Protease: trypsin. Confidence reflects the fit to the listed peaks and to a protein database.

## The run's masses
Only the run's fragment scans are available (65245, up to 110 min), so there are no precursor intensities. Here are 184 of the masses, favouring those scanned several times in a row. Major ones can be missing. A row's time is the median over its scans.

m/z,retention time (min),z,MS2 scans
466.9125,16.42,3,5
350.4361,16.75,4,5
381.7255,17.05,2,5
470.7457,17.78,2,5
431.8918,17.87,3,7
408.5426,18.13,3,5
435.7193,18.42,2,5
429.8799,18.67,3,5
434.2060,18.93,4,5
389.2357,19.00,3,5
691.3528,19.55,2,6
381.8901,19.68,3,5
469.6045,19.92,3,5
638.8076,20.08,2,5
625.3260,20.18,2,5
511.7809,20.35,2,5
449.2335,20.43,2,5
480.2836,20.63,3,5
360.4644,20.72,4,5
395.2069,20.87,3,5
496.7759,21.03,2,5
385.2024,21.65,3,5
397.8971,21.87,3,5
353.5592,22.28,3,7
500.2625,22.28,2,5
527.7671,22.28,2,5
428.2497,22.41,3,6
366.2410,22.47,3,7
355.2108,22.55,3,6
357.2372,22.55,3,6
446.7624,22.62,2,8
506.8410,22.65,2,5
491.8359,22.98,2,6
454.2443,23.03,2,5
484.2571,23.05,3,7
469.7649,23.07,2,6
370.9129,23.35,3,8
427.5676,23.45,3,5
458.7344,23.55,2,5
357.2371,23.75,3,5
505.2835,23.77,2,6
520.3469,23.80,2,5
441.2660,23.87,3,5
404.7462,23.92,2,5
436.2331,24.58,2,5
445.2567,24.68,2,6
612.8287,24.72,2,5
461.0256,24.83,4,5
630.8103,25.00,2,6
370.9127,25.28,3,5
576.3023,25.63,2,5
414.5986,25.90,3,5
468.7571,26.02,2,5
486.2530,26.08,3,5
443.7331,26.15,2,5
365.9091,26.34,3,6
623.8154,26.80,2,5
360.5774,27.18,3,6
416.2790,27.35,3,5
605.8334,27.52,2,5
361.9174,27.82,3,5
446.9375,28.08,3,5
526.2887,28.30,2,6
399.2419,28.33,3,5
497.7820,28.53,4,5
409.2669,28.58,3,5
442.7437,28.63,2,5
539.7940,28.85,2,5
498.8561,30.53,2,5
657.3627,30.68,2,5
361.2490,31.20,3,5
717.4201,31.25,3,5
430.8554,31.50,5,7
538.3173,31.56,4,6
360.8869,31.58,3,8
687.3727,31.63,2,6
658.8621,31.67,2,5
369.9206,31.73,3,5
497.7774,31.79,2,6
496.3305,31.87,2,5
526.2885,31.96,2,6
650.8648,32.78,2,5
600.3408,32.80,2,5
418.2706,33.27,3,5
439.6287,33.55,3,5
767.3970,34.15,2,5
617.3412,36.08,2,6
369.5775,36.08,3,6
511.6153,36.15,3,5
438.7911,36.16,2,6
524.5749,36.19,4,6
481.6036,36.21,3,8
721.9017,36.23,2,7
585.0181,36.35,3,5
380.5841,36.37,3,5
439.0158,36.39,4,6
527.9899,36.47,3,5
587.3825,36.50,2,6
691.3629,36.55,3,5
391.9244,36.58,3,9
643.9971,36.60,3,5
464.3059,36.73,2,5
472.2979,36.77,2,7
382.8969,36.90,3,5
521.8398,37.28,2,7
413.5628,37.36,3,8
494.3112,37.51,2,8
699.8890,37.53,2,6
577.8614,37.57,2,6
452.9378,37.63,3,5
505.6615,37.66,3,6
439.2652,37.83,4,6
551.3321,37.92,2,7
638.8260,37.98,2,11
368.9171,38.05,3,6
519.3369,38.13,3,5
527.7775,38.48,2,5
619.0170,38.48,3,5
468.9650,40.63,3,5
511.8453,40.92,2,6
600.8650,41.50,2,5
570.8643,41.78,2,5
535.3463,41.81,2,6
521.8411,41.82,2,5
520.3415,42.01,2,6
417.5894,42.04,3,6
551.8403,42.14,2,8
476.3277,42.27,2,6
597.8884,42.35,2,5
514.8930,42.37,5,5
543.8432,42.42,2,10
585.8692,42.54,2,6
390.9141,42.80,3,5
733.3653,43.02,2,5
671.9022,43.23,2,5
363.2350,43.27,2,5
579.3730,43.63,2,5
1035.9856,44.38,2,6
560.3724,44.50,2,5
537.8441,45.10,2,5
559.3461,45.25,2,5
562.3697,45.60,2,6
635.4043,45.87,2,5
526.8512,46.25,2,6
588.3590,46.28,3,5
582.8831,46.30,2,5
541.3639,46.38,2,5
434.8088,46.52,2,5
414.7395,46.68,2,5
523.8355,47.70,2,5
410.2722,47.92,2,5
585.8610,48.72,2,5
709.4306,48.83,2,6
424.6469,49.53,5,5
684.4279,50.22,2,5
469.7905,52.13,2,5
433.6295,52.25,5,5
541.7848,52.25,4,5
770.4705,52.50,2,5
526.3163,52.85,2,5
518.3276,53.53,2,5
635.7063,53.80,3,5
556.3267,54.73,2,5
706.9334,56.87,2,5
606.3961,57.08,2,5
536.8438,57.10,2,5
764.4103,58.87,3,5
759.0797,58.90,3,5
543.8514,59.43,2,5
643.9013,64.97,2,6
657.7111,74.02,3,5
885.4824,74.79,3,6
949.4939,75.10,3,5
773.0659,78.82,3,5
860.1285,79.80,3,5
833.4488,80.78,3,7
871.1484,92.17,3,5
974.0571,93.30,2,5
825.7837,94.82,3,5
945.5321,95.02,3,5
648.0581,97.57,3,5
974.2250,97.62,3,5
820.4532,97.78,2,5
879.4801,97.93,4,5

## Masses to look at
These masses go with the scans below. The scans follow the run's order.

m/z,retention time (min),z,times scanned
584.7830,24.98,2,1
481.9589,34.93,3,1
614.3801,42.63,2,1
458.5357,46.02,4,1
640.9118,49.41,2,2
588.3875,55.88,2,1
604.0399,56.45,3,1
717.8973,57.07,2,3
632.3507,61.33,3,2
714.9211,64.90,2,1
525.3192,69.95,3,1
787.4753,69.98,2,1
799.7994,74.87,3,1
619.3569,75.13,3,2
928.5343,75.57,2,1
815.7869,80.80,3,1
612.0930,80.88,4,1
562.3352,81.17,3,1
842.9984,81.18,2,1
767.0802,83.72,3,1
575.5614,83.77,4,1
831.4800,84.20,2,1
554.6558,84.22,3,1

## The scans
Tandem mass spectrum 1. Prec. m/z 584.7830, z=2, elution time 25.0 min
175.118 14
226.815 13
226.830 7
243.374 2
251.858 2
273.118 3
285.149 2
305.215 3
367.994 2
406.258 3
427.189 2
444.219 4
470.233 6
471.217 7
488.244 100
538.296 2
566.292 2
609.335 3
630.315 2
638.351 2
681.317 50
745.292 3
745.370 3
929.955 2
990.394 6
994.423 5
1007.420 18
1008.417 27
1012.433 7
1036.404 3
Fragment annotation: y1 +R 175.12, y4 +PTD 488.24, b1 +(+304.21)-T 406.26, b2 +C(+57.02) 566.29, b3 +D 681.32, y2-NH3 273.12, y4-H2O 470.23, y4-NH3 471.22, y6-H2O 745.29, a2 538.30, whole tag 305.22
Match: (+304.21)-TC(+57.02)DPTDR
Probability: 80%

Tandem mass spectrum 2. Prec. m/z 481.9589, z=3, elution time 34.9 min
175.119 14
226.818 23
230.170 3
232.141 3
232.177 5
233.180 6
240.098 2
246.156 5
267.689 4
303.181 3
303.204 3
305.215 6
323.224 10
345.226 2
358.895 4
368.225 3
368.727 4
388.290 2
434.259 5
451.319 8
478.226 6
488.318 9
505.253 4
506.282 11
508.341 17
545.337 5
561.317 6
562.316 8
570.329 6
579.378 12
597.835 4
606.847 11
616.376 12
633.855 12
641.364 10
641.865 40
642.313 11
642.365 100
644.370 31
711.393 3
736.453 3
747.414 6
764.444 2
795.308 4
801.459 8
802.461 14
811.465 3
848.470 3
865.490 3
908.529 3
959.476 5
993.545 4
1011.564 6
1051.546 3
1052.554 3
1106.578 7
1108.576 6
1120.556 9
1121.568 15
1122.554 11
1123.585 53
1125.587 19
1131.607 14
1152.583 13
Fragment annotation: y1 +K(+304.21) 451.32, y2 +G 508.34, y3 +A 579.38, y5 +MT 811.47, b4 764.44, b5 +T 865.49, b7 +AG 993.55, b2-NH3 545.34, b3-NH3 616.38, b4-NH3 747.41, whole tag 305.22
Match: (+304.21)-RTAMTAGK(+304.21)
Probability: 90%

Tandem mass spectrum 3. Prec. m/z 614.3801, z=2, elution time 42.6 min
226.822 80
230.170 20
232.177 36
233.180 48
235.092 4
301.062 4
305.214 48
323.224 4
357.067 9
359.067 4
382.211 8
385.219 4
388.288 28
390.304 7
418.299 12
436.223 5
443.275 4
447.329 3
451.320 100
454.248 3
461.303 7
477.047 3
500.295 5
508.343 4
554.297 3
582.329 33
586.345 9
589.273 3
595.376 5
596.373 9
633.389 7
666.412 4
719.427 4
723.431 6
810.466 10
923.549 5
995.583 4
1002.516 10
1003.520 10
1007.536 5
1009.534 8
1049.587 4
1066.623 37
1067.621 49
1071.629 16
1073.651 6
Fragment annotation: y1 +K(+304.21) 451.32, y2 +G 508.34, y3 +S 595.38, y4 +A 666.41, y5 +G 723.43, y6 +S 810.47, b1 +(+304.21)-L 418.30, b4 +SGA 633.39, a1 390.30, whole tag 305.21
Match: (+304.21)-LSGASGK(+304.21)
Probability: 99%

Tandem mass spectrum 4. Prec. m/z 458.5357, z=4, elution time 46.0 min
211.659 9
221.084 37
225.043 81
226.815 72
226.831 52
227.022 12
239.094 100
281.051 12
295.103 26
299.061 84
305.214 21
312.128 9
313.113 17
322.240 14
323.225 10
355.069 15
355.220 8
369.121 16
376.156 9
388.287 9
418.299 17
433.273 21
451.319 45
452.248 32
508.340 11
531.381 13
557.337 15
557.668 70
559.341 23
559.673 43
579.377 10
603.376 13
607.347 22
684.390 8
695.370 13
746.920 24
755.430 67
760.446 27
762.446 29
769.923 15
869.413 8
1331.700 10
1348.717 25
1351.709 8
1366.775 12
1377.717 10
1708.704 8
Fragment annotation: no ion series assigned
Match: unidentified

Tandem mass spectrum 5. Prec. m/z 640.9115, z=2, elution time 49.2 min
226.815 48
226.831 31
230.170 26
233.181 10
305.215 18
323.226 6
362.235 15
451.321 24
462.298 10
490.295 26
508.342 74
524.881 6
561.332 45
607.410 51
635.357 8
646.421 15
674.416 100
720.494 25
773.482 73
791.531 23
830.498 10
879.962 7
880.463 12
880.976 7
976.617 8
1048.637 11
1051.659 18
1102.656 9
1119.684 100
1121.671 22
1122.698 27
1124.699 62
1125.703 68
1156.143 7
Fragment annotation: y1 +K(+304.21) 451.32, y2 +G 508.34, y3 +V 607.41, y4 +L 720.49, y5 +A 791.53, b1 +(+304.21)-G 362.24, b2 +Q 490.30, b3 +A 561.33, b4 +L 674.42, b5 +V 773.48, b6 +G 830.50, a2 462.30, a4 646.42, whole tag 305.22
Match: (+304.21)-GQALVGK(+304.21)
Probability: 99%

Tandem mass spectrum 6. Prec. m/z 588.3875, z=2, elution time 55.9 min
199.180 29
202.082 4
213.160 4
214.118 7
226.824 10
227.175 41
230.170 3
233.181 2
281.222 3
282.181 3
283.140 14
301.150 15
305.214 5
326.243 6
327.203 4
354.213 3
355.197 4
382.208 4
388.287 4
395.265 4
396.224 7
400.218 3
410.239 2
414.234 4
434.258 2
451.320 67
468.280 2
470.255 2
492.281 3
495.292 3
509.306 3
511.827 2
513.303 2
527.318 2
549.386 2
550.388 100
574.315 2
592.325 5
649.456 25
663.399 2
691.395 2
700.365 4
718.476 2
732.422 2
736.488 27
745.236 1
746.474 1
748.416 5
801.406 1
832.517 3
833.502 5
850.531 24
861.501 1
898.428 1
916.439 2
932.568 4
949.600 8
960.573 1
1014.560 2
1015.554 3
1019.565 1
Fragment annotation: y1 +K(+304.21) 451.32, y2 +V 550.39, y3 +V 649.46, y4 +S 736.49, y5 +N 850.53, y6 +V 949.60, b2 +IL 227.18, b3 +V 326.24, b5 +NS 527.32, y4-H2O 718.48, y5-H2O 832.52, y5-NH3 833.50, y6-NH3 932.57, b5-H2O 509.31, a2 199.18, int NS 202.08, int LV 213.16, int VN 214.12, int VNS-H2O 283.14, int VNS 301.15, int LVN 327.20, int VNSV 400.22, int LVNS 414.23, whole tag 305.21
Match: ILVNSVVK(+304.21)
Probability: 99%

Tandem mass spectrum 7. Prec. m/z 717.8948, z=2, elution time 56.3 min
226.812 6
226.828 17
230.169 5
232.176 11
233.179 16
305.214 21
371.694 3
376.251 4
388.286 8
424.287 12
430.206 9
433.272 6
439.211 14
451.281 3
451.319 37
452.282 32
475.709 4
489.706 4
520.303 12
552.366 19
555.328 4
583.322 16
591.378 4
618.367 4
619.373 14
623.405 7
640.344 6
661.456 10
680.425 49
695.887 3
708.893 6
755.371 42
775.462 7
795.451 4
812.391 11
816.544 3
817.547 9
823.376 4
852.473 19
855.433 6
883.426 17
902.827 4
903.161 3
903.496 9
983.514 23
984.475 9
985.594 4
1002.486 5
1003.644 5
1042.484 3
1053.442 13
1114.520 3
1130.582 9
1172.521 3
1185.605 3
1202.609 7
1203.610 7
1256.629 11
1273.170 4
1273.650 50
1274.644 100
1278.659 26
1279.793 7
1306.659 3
Fragment annotation: y1 +K(+304.21) 451.32, y2 +T 552.37, y3 +A 623.41, y4 +G 680.43, y5 +D 795.45, y6 +G 852.47, y7 +M 983.51, b1 +(+304.21)-F 452.28, b2 +M 583.32, b3 +G 640.34, b4 +D 755.37, b5 +G 812.39, b6 +A 883.43, b7 +T 984.48, a1 424.29, a2 555.33, a6 855.43, precursor-H2O++ 708.89, whole tag 305.21
Match: (+304.21)-FMGDGATK(+304.21)
Probability: 90%
Probable co-eluting peptide: (+304.21)-QSVVGPIK(+304.21)/2 at m/z 718.46, with b2 520.30, b3 619.37, y3 661.46, b5 775.46, y5 817.55, b7 985.59, y7 1003.64

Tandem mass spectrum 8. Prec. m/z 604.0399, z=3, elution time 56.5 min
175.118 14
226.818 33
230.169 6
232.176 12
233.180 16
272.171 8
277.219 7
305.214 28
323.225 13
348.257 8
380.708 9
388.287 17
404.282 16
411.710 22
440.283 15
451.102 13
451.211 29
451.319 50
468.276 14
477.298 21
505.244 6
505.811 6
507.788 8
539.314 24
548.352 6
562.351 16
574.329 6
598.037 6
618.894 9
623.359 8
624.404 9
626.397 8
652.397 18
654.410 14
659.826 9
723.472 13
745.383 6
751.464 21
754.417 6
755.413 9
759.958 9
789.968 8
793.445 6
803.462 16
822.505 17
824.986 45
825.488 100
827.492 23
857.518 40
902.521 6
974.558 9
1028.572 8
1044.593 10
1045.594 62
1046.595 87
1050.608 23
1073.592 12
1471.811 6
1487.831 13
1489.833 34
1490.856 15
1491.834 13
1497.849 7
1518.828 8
Fragment annotation: y1 +R 175.12, y6 574.33, y9 +GII 857.52, y11 +TD 1073.59, b3++ +(+304.21)-K(+304.21)TD 477.30, b4++ +G 505.81, b5++ +I 562.35, b6++ +I 618.89, b7++ +A 654.41, b10-H2O++ 759.96, precursor-H2O+++ 598.04, whole tag 305.21
Match: (+304.21)-K(+304.21)TDGIIAAASVR
Probability: 90%

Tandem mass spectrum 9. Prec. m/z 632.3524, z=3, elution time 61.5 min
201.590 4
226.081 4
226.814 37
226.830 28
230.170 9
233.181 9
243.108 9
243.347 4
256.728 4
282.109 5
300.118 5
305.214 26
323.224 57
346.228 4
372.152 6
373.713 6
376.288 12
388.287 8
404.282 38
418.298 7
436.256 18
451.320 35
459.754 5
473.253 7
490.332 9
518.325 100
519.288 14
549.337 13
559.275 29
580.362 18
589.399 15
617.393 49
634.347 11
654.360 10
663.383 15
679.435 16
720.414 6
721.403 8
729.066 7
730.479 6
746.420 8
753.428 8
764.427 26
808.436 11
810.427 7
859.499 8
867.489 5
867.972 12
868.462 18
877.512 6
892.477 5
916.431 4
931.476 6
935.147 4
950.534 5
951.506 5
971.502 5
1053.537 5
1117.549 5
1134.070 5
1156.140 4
Fragment annotation: y1 +K(+304.21) 451.32, y2 +E 580.36, y3 +V 679.44, y6 +GDV 950.53, b1 +(+304.21)-V 404.28, b3 +WM 721.40, b4 +S 808.44, b5++ +H 473.25, b7 +GD 1117.55, b7++ 559.28, a1 376.29, whole tag 305.21
Match: (+304.21)-VWMSHGDVVEK(+304.21)
Probability: 98%

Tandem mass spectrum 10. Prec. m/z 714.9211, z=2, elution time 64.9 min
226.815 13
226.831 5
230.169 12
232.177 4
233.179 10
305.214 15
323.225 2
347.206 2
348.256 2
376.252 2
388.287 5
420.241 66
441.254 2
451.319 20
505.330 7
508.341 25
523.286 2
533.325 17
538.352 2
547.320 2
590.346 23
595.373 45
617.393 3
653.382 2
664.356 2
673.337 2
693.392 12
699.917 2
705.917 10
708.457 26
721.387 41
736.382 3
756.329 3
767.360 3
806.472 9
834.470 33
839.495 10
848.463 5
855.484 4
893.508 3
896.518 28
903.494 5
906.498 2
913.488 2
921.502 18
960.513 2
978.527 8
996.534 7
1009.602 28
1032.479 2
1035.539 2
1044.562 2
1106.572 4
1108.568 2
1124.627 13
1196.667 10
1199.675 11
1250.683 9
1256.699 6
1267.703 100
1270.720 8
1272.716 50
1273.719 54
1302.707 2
Fragment annotation: y1 +K(+304.21) 451.32, y2 +G 508.34, y3 +S 595.37, y4 +L 708.46, y5 +M 839.50, y6 +G 896.52, y7 +I 1009.60, b1 +(+304.21)-D 420.24, b2 +I 533.33, b3 +G 590.35, b4 +M 721.39, b5 +L 834.47, b6 +S 921.50, b7 +G 978.53, b6-H2O 903.49, b7-H2O 960.51, a2 505.33, a4 693.39, a5 806.47, a6 893.51, precursor-H2O++ 705.92, whole tag 305.21
Match: (+304.21)-DIGMLSGK(+304.21)
Probability: 99%

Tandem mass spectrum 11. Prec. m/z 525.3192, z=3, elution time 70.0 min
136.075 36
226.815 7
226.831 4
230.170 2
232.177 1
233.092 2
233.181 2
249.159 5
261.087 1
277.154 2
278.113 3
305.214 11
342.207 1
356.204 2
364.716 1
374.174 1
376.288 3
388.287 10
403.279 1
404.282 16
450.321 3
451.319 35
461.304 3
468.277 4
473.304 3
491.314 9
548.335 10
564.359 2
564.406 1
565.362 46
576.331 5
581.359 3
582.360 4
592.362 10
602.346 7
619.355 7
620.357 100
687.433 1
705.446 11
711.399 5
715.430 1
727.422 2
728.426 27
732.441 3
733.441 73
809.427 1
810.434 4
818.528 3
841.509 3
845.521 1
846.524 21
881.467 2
Fragment annotation: y1 +K(+304.21) 451.32, y2 +N 565.36, y3 +Y 728.43, y3++ 364.72, y4 +L 841.51, b1 +(+304.21)-V 404.28, b2 +S 491.31, b3 +E 620.36, b4 +I 733.44, b5 +L 846.52, y2-NH3 548.34, y3-NH3 711.40, y3-NH3++ 356.20, b2-H2O 473.30, b3-H2O 602.35, b4-H2O 715.43, a1 376.29, a3 592.36, a4 705.45, a5 818.53, int LY-CO 249.16, int LY 277.15, int YN 278.11, immonium Y 136.08, whole tag 305.21
Match: (+304.21)-VSEILYNK(+304.21)
Probability: 99%

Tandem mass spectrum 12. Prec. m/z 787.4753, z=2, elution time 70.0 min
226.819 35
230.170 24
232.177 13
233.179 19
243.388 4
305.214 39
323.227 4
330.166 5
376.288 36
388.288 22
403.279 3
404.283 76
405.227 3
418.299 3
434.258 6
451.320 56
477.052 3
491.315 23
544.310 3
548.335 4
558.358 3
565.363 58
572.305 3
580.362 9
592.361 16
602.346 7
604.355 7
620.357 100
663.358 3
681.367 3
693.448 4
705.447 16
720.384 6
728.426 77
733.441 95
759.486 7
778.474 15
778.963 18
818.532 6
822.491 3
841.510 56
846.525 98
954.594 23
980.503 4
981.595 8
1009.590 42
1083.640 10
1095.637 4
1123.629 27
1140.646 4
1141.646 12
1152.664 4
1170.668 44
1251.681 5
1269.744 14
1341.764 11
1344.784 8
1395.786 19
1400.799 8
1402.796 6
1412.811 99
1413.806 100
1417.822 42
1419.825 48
The same neutral mass as scan 11, at another charge and at about the same time. Recurring here: scan 11's b2, b3, b4, b5, y1, y2, y3 and y4.
Fragment annotation: y1 +K(+304.21) 451.32, y2 +N 565.36, y3 +Y 728.43, y4 +L 841.51, y5 +I 954.59, y6 +E 1083.64, y7 +S 1170.67, b1 +(+304.21)-V 404.28, b2 +S 491.32, b3 +E 620.36, b4 +I 733.44, b5 +L 846.53, b6 +Y 1009.59, b7 +N 1123.63, y2-NH3 548.34, y7-H2O 1152.66, b3-H2O 602.35, a1 376.29, a3 592.36, a4 705.45, a5 818.53, a6 981.60, a7 1095.64, precursor-H2O++ 778.47, precursor-NH3++ 778.96, int SEI 330.17, whole tag 305.21
Match: (+304.21)-VSEILYNK(+304.21)
Probability: 99%

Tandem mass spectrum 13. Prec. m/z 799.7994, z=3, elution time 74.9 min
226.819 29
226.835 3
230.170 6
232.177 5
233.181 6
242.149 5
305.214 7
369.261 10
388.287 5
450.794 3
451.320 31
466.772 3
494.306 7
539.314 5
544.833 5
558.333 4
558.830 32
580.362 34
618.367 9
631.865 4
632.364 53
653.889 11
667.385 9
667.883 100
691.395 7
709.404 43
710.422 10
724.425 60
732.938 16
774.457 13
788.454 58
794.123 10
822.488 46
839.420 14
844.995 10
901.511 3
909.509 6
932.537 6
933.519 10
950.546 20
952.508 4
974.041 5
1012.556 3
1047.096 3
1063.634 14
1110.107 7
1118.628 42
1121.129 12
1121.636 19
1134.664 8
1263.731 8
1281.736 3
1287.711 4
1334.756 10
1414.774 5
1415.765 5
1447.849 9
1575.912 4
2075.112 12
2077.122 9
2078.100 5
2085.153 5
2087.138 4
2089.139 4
Fragment annotation: y1 +K(+304.21) 451.32, y2 +E 580.36, y3 +E 709.40, y4 +L 822.49, y5 +Q 950.55, y6 +L 1063.63, y7 +A 1134.66, y8 +F 1281.74, b1++ +(+304.21)-K(+304.21) 369.26, b2++ +Y 450.79, b3++ +S 494.31, b4++ +E 558.83, b5 +F 1263.73, b5++ 632.36, b6 +A 1334.76, b6++ 667.88, b7 +L 1447.85, b7++ 724.43, b8 +Q 1575.91, b8++ 788.45, b9++ +L 845.00, b10++ +E 909.51, b11++ +E 974.04, y3-H2O 691.40, y5-H2O 932.54, y5-NH3 933.52, y5-H2O++ 466.77, precursor-NH3+++ 794.12, int LQ 242.15, whole tag 305.21
Match: (+304.21)-K(+304.21)YSEFALQLEEK(+304.21)
Probability: 99%

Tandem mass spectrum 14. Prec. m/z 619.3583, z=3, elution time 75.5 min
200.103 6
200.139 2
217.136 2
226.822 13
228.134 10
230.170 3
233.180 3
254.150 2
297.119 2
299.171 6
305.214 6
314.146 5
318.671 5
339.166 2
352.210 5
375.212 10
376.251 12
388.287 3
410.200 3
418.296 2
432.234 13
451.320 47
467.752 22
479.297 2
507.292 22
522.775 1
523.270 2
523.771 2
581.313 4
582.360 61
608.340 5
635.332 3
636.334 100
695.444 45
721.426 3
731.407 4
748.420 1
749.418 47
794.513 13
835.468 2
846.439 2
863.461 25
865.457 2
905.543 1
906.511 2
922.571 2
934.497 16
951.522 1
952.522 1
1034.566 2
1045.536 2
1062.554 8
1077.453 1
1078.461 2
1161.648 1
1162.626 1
Fragment annotation: y1 +K(+304.21) 451.32, y2 +M 582.36, y3 +I 695.44, y4 +V 794.51, y5 +Q 922.57, b1 +(+304.21)-A 376.25, b2 +M 507.29, b3 +E 636.33, b4 +I 749.42, b5 +N 863.46, b6 +A 934.50, b7 +Q 1062.55, y5-NH3 905.54, b4-H2O 731.41, b5-NH3 846.44, b7-NH3 1045.54, a2 479.30, a3 608.34, a4 721.43, a5 835.47, a7 1034.57, int AQ 200.10, int IN-CO 200.14, int IN 228.13, int INA 299.17, int NAQ 314.15, whole tag 305.21
Match: (+304.21)-AMEINAQVIMK(+304.21)
Probability: 99%

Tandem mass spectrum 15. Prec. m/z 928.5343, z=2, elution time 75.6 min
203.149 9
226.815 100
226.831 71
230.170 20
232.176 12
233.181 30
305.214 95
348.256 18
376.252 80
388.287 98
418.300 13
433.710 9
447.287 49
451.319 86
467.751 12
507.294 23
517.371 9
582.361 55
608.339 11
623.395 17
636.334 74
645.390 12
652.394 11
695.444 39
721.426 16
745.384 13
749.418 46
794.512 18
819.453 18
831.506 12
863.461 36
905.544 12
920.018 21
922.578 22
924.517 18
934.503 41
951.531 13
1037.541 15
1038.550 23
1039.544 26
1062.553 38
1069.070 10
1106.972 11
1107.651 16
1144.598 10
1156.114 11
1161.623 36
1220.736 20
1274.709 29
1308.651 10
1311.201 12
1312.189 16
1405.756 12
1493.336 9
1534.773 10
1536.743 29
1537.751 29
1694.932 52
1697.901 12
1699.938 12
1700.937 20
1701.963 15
Same neutral mass as scan 14, in a different charge state and at about the same time. Shared peaks include that scan's b5, b6, b7, y1, y2, y3, y4 and y5.
Fragment annotation: y1 +K(+304.21) 451.32, y2 +M 582.36, y3 +I 695.44, y4 +V 794.51, y5 +Q 922.58, y7 +NA 1107.65, y8 +I 1220.74, b1 +(+304.21)-A 376.25, b2 +M 507.29, b3 +E 636.33, b4 +I 749.42, b5 +N 863.46, b6 +A 934.50, b7 +Q 1062.55, b8 +V 1161.62, b9 +I 1274.71, b10 +M 1405.76, y5-NH3 905.54, b8-NH3 1144.60, a1 348.26, a3 608.34, a4 721.43, precursor-NH3++ 920.02, whole tag 305.21
Match: (+304.21)-AMEINAQVIMK(+304.21)
Probability: 99%

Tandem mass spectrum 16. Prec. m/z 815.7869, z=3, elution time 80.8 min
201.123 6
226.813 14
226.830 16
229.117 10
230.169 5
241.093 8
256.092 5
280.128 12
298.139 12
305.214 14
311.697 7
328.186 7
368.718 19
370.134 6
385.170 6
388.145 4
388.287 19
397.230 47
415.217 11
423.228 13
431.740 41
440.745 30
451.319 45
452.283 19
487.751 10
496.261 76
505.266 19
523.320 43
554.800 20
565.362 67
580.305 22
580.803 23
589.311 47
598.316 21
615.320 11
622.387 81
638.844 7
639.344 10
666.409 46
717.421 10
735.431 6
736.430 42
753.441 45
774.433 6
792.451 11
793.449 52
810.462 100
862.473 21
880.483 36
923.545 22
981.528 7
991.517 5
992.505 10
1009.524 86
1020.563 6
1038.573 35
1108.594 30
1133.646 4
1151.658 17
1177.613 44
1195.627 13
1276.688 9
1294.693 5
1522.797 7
Fragment annotation: y1 +K(+304.21) 451.32, y2 +N 565.36, y3 +T 666.41, y4 +S 753.44, y5 +G 810.46, y6 +L 923.55, y7 +D 1038.57, y8 +I 1151.66, b1 +(+304.21)-F 452.28, b2 +A 523.32, b3 +V 622.39, b4 +N 736.43, b5 +G 793.45, b6 +S 880.48, b7 +E 1009.52, b8 +V 1108.59, b9 +S 1195.63, b10 +V 1294.69, b12 +ID 1522.80, y4-H2O 735.43, y5-H2O 792.45, y7-H2O 1020.56, y8-H2O 1133.65, y12-H2O++ 774.43, b6-H2O 862.47, b7-H2O 991.52, b7-NH3 992.51, b9-H2O 1177.61, b10-H2O 1276.69, a7 981.53, int EV-CO 201.12, int EV 229.12, int VID 328.19, int NGSE 388.15, int EVSV 415.22, whole tag 305.21
Match: (+304.21)-FAVNGSEVSVIDLGSTNK(+304.21)
Probability: 99%

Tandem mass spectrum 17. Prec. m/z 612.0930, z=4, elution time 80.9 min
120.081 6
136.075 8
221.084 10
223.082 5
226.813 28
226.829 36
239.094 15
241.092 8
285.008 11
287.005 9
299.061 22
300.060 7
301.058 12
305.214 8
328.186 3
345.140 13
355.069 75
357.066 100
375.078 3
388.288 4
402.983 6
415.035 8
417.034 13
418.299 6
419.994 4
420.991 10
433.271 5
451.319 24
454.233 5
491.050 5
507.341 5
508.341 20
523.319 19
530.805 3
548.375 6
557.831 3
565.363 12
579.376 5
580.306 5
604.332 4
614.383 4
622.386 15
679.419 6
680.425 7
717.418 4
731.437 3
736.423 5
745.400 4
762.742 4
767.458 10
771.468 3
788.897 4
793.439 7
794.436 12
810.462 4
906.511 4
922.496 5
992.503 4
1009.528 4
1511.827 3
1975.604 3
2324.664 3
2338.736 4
Same neutral mass as scan 16, at another charge and at about the same time. Recurring here: scan 16's b2, b3, b4, b7, y1, y2 and y5.
Fragment annotation: y1 +K(+304.21) 451.32, y2 +N 565.36, y5 +GST 810.46, b2 +(+304.21)-FA 523.32, b3 +V 622.39, b4 +N 736.42, b7 +GSE 1009.53, y6-NH3 906.51, b7-NH3 992.50, immonium F 120.08, whole tag 305.21
Match: (+304.21)-FAVNGSEVSVIDLGSTNK(+304.21)
Probability: 90%

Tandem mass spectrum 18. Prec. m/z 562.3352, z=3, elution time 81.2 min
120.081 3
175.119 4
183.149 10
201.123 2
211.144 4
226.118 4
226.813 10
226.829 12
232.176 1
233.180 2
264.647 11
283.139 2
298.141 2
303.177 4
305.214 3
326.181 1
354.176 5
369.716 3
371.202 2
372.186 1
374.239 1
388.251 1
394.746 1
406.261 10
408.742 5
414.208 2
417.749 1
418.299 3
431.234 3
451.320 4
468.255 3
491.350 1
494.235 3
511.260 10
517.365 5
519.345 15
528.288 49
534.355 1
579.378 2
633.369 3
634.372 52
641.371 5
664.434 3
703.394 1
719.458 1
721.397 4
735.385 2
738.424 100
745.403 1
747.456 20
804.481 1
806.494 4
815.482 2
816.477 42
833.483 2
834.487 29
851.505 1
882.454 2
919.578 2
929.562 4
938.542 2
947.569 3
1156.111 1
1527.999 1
Fragment annotation: y1 +R 175.12, y3 +GA 303.18, y4 +Q 431.23, y5 +P 528.29, y5++ 264.65, y6 +L 641.37, y7 +P 738.42, y7++ 369.72, y8 +I 851.51, y9 +S 938.54, b1 +(+304.21)-T 406.26, b2 +L 519.35, b3 +D 634.37, b4 +L 747.46, b5 +S 834.49, b6 +I 947.57, y4-NH3 414.21, y5-NH3 511.26, y7-NH3 721.40, y8-NH3++ 417.75, b5-H2O 816.48, b6-H2O 929.56, a2 491.35, a4 719.46, a5 806.49, a6 919.58, int IP-CO 183.15, int LS 201.12, int IP 211.14, int PQ 226.12, int PQG 283.14, int PQGA 354.18, whole tag 305.21
Match: (+304.21)-TLDLSIPLPQGAR
Probability: 99%

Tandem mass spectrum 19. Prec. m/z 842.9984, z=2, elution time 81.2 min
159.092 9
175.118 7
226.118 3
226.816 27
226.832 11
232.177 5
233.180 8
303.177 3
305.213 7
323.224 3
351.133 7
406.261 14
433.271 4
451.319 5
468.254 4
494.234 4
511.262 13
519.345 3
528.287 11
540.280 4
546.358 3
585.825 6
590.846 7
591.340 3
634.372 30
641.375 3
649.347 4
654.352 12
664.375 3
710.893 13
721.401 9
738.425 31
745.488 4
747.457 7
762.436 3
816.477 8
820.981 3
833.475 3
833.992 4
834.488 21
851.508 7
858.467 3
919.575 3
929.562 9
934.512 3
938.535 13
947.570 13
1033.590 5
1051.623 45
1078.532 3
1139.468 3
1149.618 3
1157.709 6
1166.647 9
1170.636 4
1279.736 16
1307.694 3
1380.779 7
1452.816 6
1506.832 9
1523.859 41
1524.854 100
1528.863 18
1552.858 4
Same neutral mass as scan 18, in a different charge state and at about the same time. The peaks in common include that scan's b6, y1, y3, y5, y6, y7, y8 and y9.
Fragment annotation: y1 +R 175.12, y3 +GA 303.18, y5 +PQ 528.29, y6 +L 641.38, y7 +P 738.43, y8 +I 851.51, y9 +S 938.54, y10 +L 1051.62, y11 +D 1166.65, y12 +L 1279.74, b1 +(+304.21)-T 406.26, b2 +L 519.35, b3 +D 634.37, b4 +L 747.46, b5 +S 834.49, b6 +I 947.57, b8 +PL 1157.71, y5-NH3 511.26, y7-NH3 721.40, y11-NH3 1149.62, b5-H2O 816.48, b6-H2O 929.56, a6 919.58, precursor-H2O++ 833.99, int PQ 226.12, whole tag 305.21
Match: (+304.21)-TLDLSIPLPQGAR
Probability: 99%

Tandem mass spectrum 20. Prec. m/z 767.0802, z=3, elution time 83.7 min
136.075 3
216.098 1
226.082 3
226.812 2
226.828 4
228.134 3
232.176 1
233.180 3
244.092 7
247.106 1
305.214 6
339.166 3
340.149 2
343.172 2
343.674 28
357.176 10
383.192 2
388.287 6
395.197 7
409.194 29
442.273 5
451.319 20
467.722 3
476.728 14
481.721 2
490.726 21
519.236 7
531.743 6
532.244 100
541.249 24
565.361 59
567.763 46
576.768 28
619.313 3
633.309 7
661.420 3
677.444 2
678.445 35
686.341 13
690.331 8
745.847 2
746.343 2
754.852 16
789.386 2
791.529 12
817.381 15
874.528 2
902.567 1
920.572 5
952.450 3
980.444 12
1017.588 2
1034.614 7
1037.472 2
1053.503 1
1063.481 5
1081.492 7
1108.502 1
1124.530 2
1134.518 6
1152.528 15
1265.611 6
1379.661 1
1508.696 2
Fragment annotation: y1 +K(+304.21) 451.32, y2 +N 565.36, y3 +I 678.45, y4 +L 791.53, y5 +E 920.57, y6 +N 1034.61, b1 +(+304.21)-H 442.27, b3 +ED 686.34, b3++ 343.67, b4 +M 817.38, b4++ 409.19, b5 +Y 980.44, b5++ 490.73, b6 +T 1081.49, b6++ 541.25, b7 +A 1152.53, b7++ 576.77, b8 +I 1265.61, b8++ 633.31, b9 +N 1379.66, b9++ 690.33, b10 +E 1508.70, b10++ 754.85, y3-NH3 661.42, y5-H2O 902.57, y6-NH3 1017.59, b5-H2O++ 481.72, b6-H2O 1063.48, b6-H2O++ 532.24, b7-H2O 1134.52, b7-H2O++ 567.76, b10-H2O++ 745.85, b10-NH3++ 746.34, a4 789.39, a5 952.45, a6 1053.50, a7 1124.53, int NE-CO 216.10, int NE-H2O 226.08, int IN 228.13, int NE 244.09, int INE-H2O 339.17, int INE 357.18, immonium Y 136.08, whole tag 305.21
Match: (+304.21)-HEDMYTAINELINK(+304.21)
Probability: 99%

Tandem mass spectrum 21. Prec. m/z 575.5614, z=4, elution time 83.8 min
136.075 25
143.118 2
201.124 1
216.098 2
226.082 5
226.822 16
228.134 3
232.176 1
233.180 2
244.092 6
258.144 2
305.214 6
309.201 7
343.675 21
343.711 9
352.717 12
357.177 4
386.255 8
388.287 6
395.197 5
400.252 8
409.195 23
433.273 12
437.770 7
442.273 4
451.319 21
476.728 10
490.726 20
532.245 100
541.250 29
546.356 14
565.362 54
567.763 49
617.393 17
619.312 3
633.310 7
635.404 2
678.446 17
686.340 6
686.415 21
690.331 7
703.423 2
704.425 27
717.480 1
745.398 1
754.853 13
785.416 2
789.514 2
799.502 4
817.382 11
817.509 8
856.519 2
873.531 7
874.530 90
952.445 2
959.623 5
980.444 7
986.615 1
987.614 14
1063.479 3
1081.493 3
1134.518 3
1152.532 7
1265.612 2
Same neutral mass as scan 20, at another charge and at about the same time. Recurring here: that scan's b7, b8, b8++, b9++, b10++, y1, y2 and y3.
Fragment annotation: y1 +K(+304.21) 451.32, y2 +N 565.36, y3 +I 678.45, b1 +(+304.21)-H 442.27, b3 +ED 686.34, b3++ 343.68, b4 +M 817.38, b4++ 409.20, b5 +Y 980.44, b5++ 490.73, b6 +T 1081.49, b6++ 541.25, b7 +A 1152.53, b8 +I 1265.61, b8++ 633.31, b9++ +N 690.33, b10++ +E 754.85, b6-H2O 1063.48, b6-H2O++ 532.25, b7-H2O 1134.52, b7-H2O++ 567.76, a5 952.45, int NE-CO 216.10, int NE-H2O 226.08, int IN 228.13, int NE 244.09, int INE 357.18, immonium Y 136.08, whole tag 305.21
Match: (+304.21)-HEDMYTAINELINK(+304.21)
Probability: 99%

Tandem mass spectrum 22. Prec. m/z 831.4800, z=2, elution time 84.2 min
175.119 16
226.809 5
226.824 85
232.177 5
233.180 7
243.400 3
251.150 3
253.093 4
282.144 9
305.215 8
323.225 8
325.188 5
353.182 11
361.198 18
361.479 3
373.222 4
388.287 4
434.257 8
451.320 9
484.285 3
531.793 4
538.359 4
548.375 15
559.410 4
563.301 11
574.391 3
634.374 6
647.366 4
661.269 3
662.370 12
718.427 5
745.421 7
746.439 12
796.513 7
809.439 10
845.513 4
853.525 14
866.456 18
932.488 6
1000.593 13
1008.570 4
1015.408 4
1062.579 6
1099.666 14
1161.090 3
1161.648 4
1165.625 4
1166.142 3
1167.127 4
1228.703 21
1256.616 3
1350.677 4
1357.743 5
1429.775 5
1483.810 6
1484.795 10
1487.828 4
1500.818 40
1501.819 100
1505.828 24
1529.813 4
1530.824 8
Fragment annotation: y1 +R 175.12, y8 853.53, y9 +F 1000.59, y10 +V 1099.67, y11 +E 1228.70, b1 +(+304.21)-E 434.26, b2 +E 563.30, b3 +V 662.37, b4 +F 809.44, b5 +G 866.46, b7 +PV 1062.58, b8 +V 1161.65, b11 +NLV 1487.83, y4-NH3 484.29, a3 634.37, whole tag 305.22
Match: (+304.21)-EEVFGPVVNLVR
Probability: 99%

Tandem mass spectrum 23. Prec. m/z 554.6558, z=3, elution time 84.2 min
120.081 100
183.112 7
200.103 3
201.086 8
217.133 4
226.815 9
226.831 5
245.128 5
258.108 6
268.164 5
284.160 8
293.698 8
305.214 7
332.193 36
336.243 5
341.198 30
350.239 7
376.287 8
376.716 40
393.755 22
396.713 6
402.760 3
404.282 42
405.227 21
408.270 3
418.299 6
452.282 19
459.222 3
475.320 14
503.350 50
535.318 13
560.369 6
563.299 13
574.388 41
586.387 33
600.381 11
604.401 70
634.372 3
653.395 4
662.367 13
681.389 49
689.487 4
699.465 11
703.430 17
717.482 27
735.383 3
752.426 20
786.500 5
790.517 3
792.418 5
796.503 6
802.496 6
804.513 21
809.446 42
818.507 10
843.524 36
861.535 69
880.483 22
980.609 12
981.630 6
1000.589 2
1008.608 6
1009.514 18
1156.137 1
The same neutral mass as scan 22, in a different charge state and at about the same time. Shared peaks include that scan's b2, b3 and y9.
Fragment annotation: y5 600.38, y7 +PV 796.50, y9 +FG 1000.59, b2 +(+304.21)-EE 563.30, b3 +V 662.37, a3 634.37, immonium F 120.08, whole tag 305.21
Match: (+304.21)-EEVFGPVVNLVR
Probability: 95%

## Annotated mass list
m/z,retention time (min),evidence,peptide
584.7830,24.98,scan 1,(+304.21)-TC(+57.02)DPTDR (uncertain)
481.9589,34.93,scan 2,(+304.21)-RTAMTAGK(+304.21)
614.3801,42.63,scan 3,(+304.21)-LSGASGK(+304.21)
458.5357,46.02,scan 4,no label
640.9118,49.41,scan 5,(+304.21)-GQALVGK(+304.21)
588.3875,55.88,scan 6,ILVNSVVK(+304.21)
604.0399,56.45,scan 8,(+304.21)-K(+304.21)TDGIIAAASVR
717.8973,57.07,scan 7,(+304.21)-FMGDGATK(+304.21)
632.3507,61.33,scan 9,(+304.21)-VWMSHGDVVEK(+304.21)
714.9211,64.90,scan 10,(+304.21)-DIGMLSGK(+304.21)
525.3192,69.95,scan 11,(+304.21)-VSEILYNK(+304.21)
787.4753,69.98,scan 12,(+304.21)-VSEILYNK(+304.21)
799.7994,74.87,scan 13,(+304.21)-K(+304.21)YSEFALQLEEK(+304.21)
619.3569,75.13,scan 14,(+304.21)-AMEINAQVIMK(+304.21)
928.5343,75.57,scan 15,(+304.21)-AMEINAQVIMK(+304.21)
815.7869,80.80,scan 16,(+304.21)-FAVNGSEVSVIDLGSTNK(+304.21)
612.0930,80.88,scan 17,(+304.21)-FAVNGSEVSVIDLGSTNK(+304.21)
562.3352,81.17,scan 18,(+304.21)-TLDLSIPLPQGAR
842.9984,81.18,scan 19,(+304.21)-TLDLSIPLPQGAR
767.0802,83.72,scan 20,(+304.21)-HEDMYTAINELINK(+304.21)
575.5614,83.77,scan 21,(+304.21)-HEDMYTAINELINK(+304.21)
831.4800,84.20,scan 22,(+304.21)-EEVFGPVVNLVR
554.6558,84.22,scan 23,(+304.21)-EEVFGPVVNLVR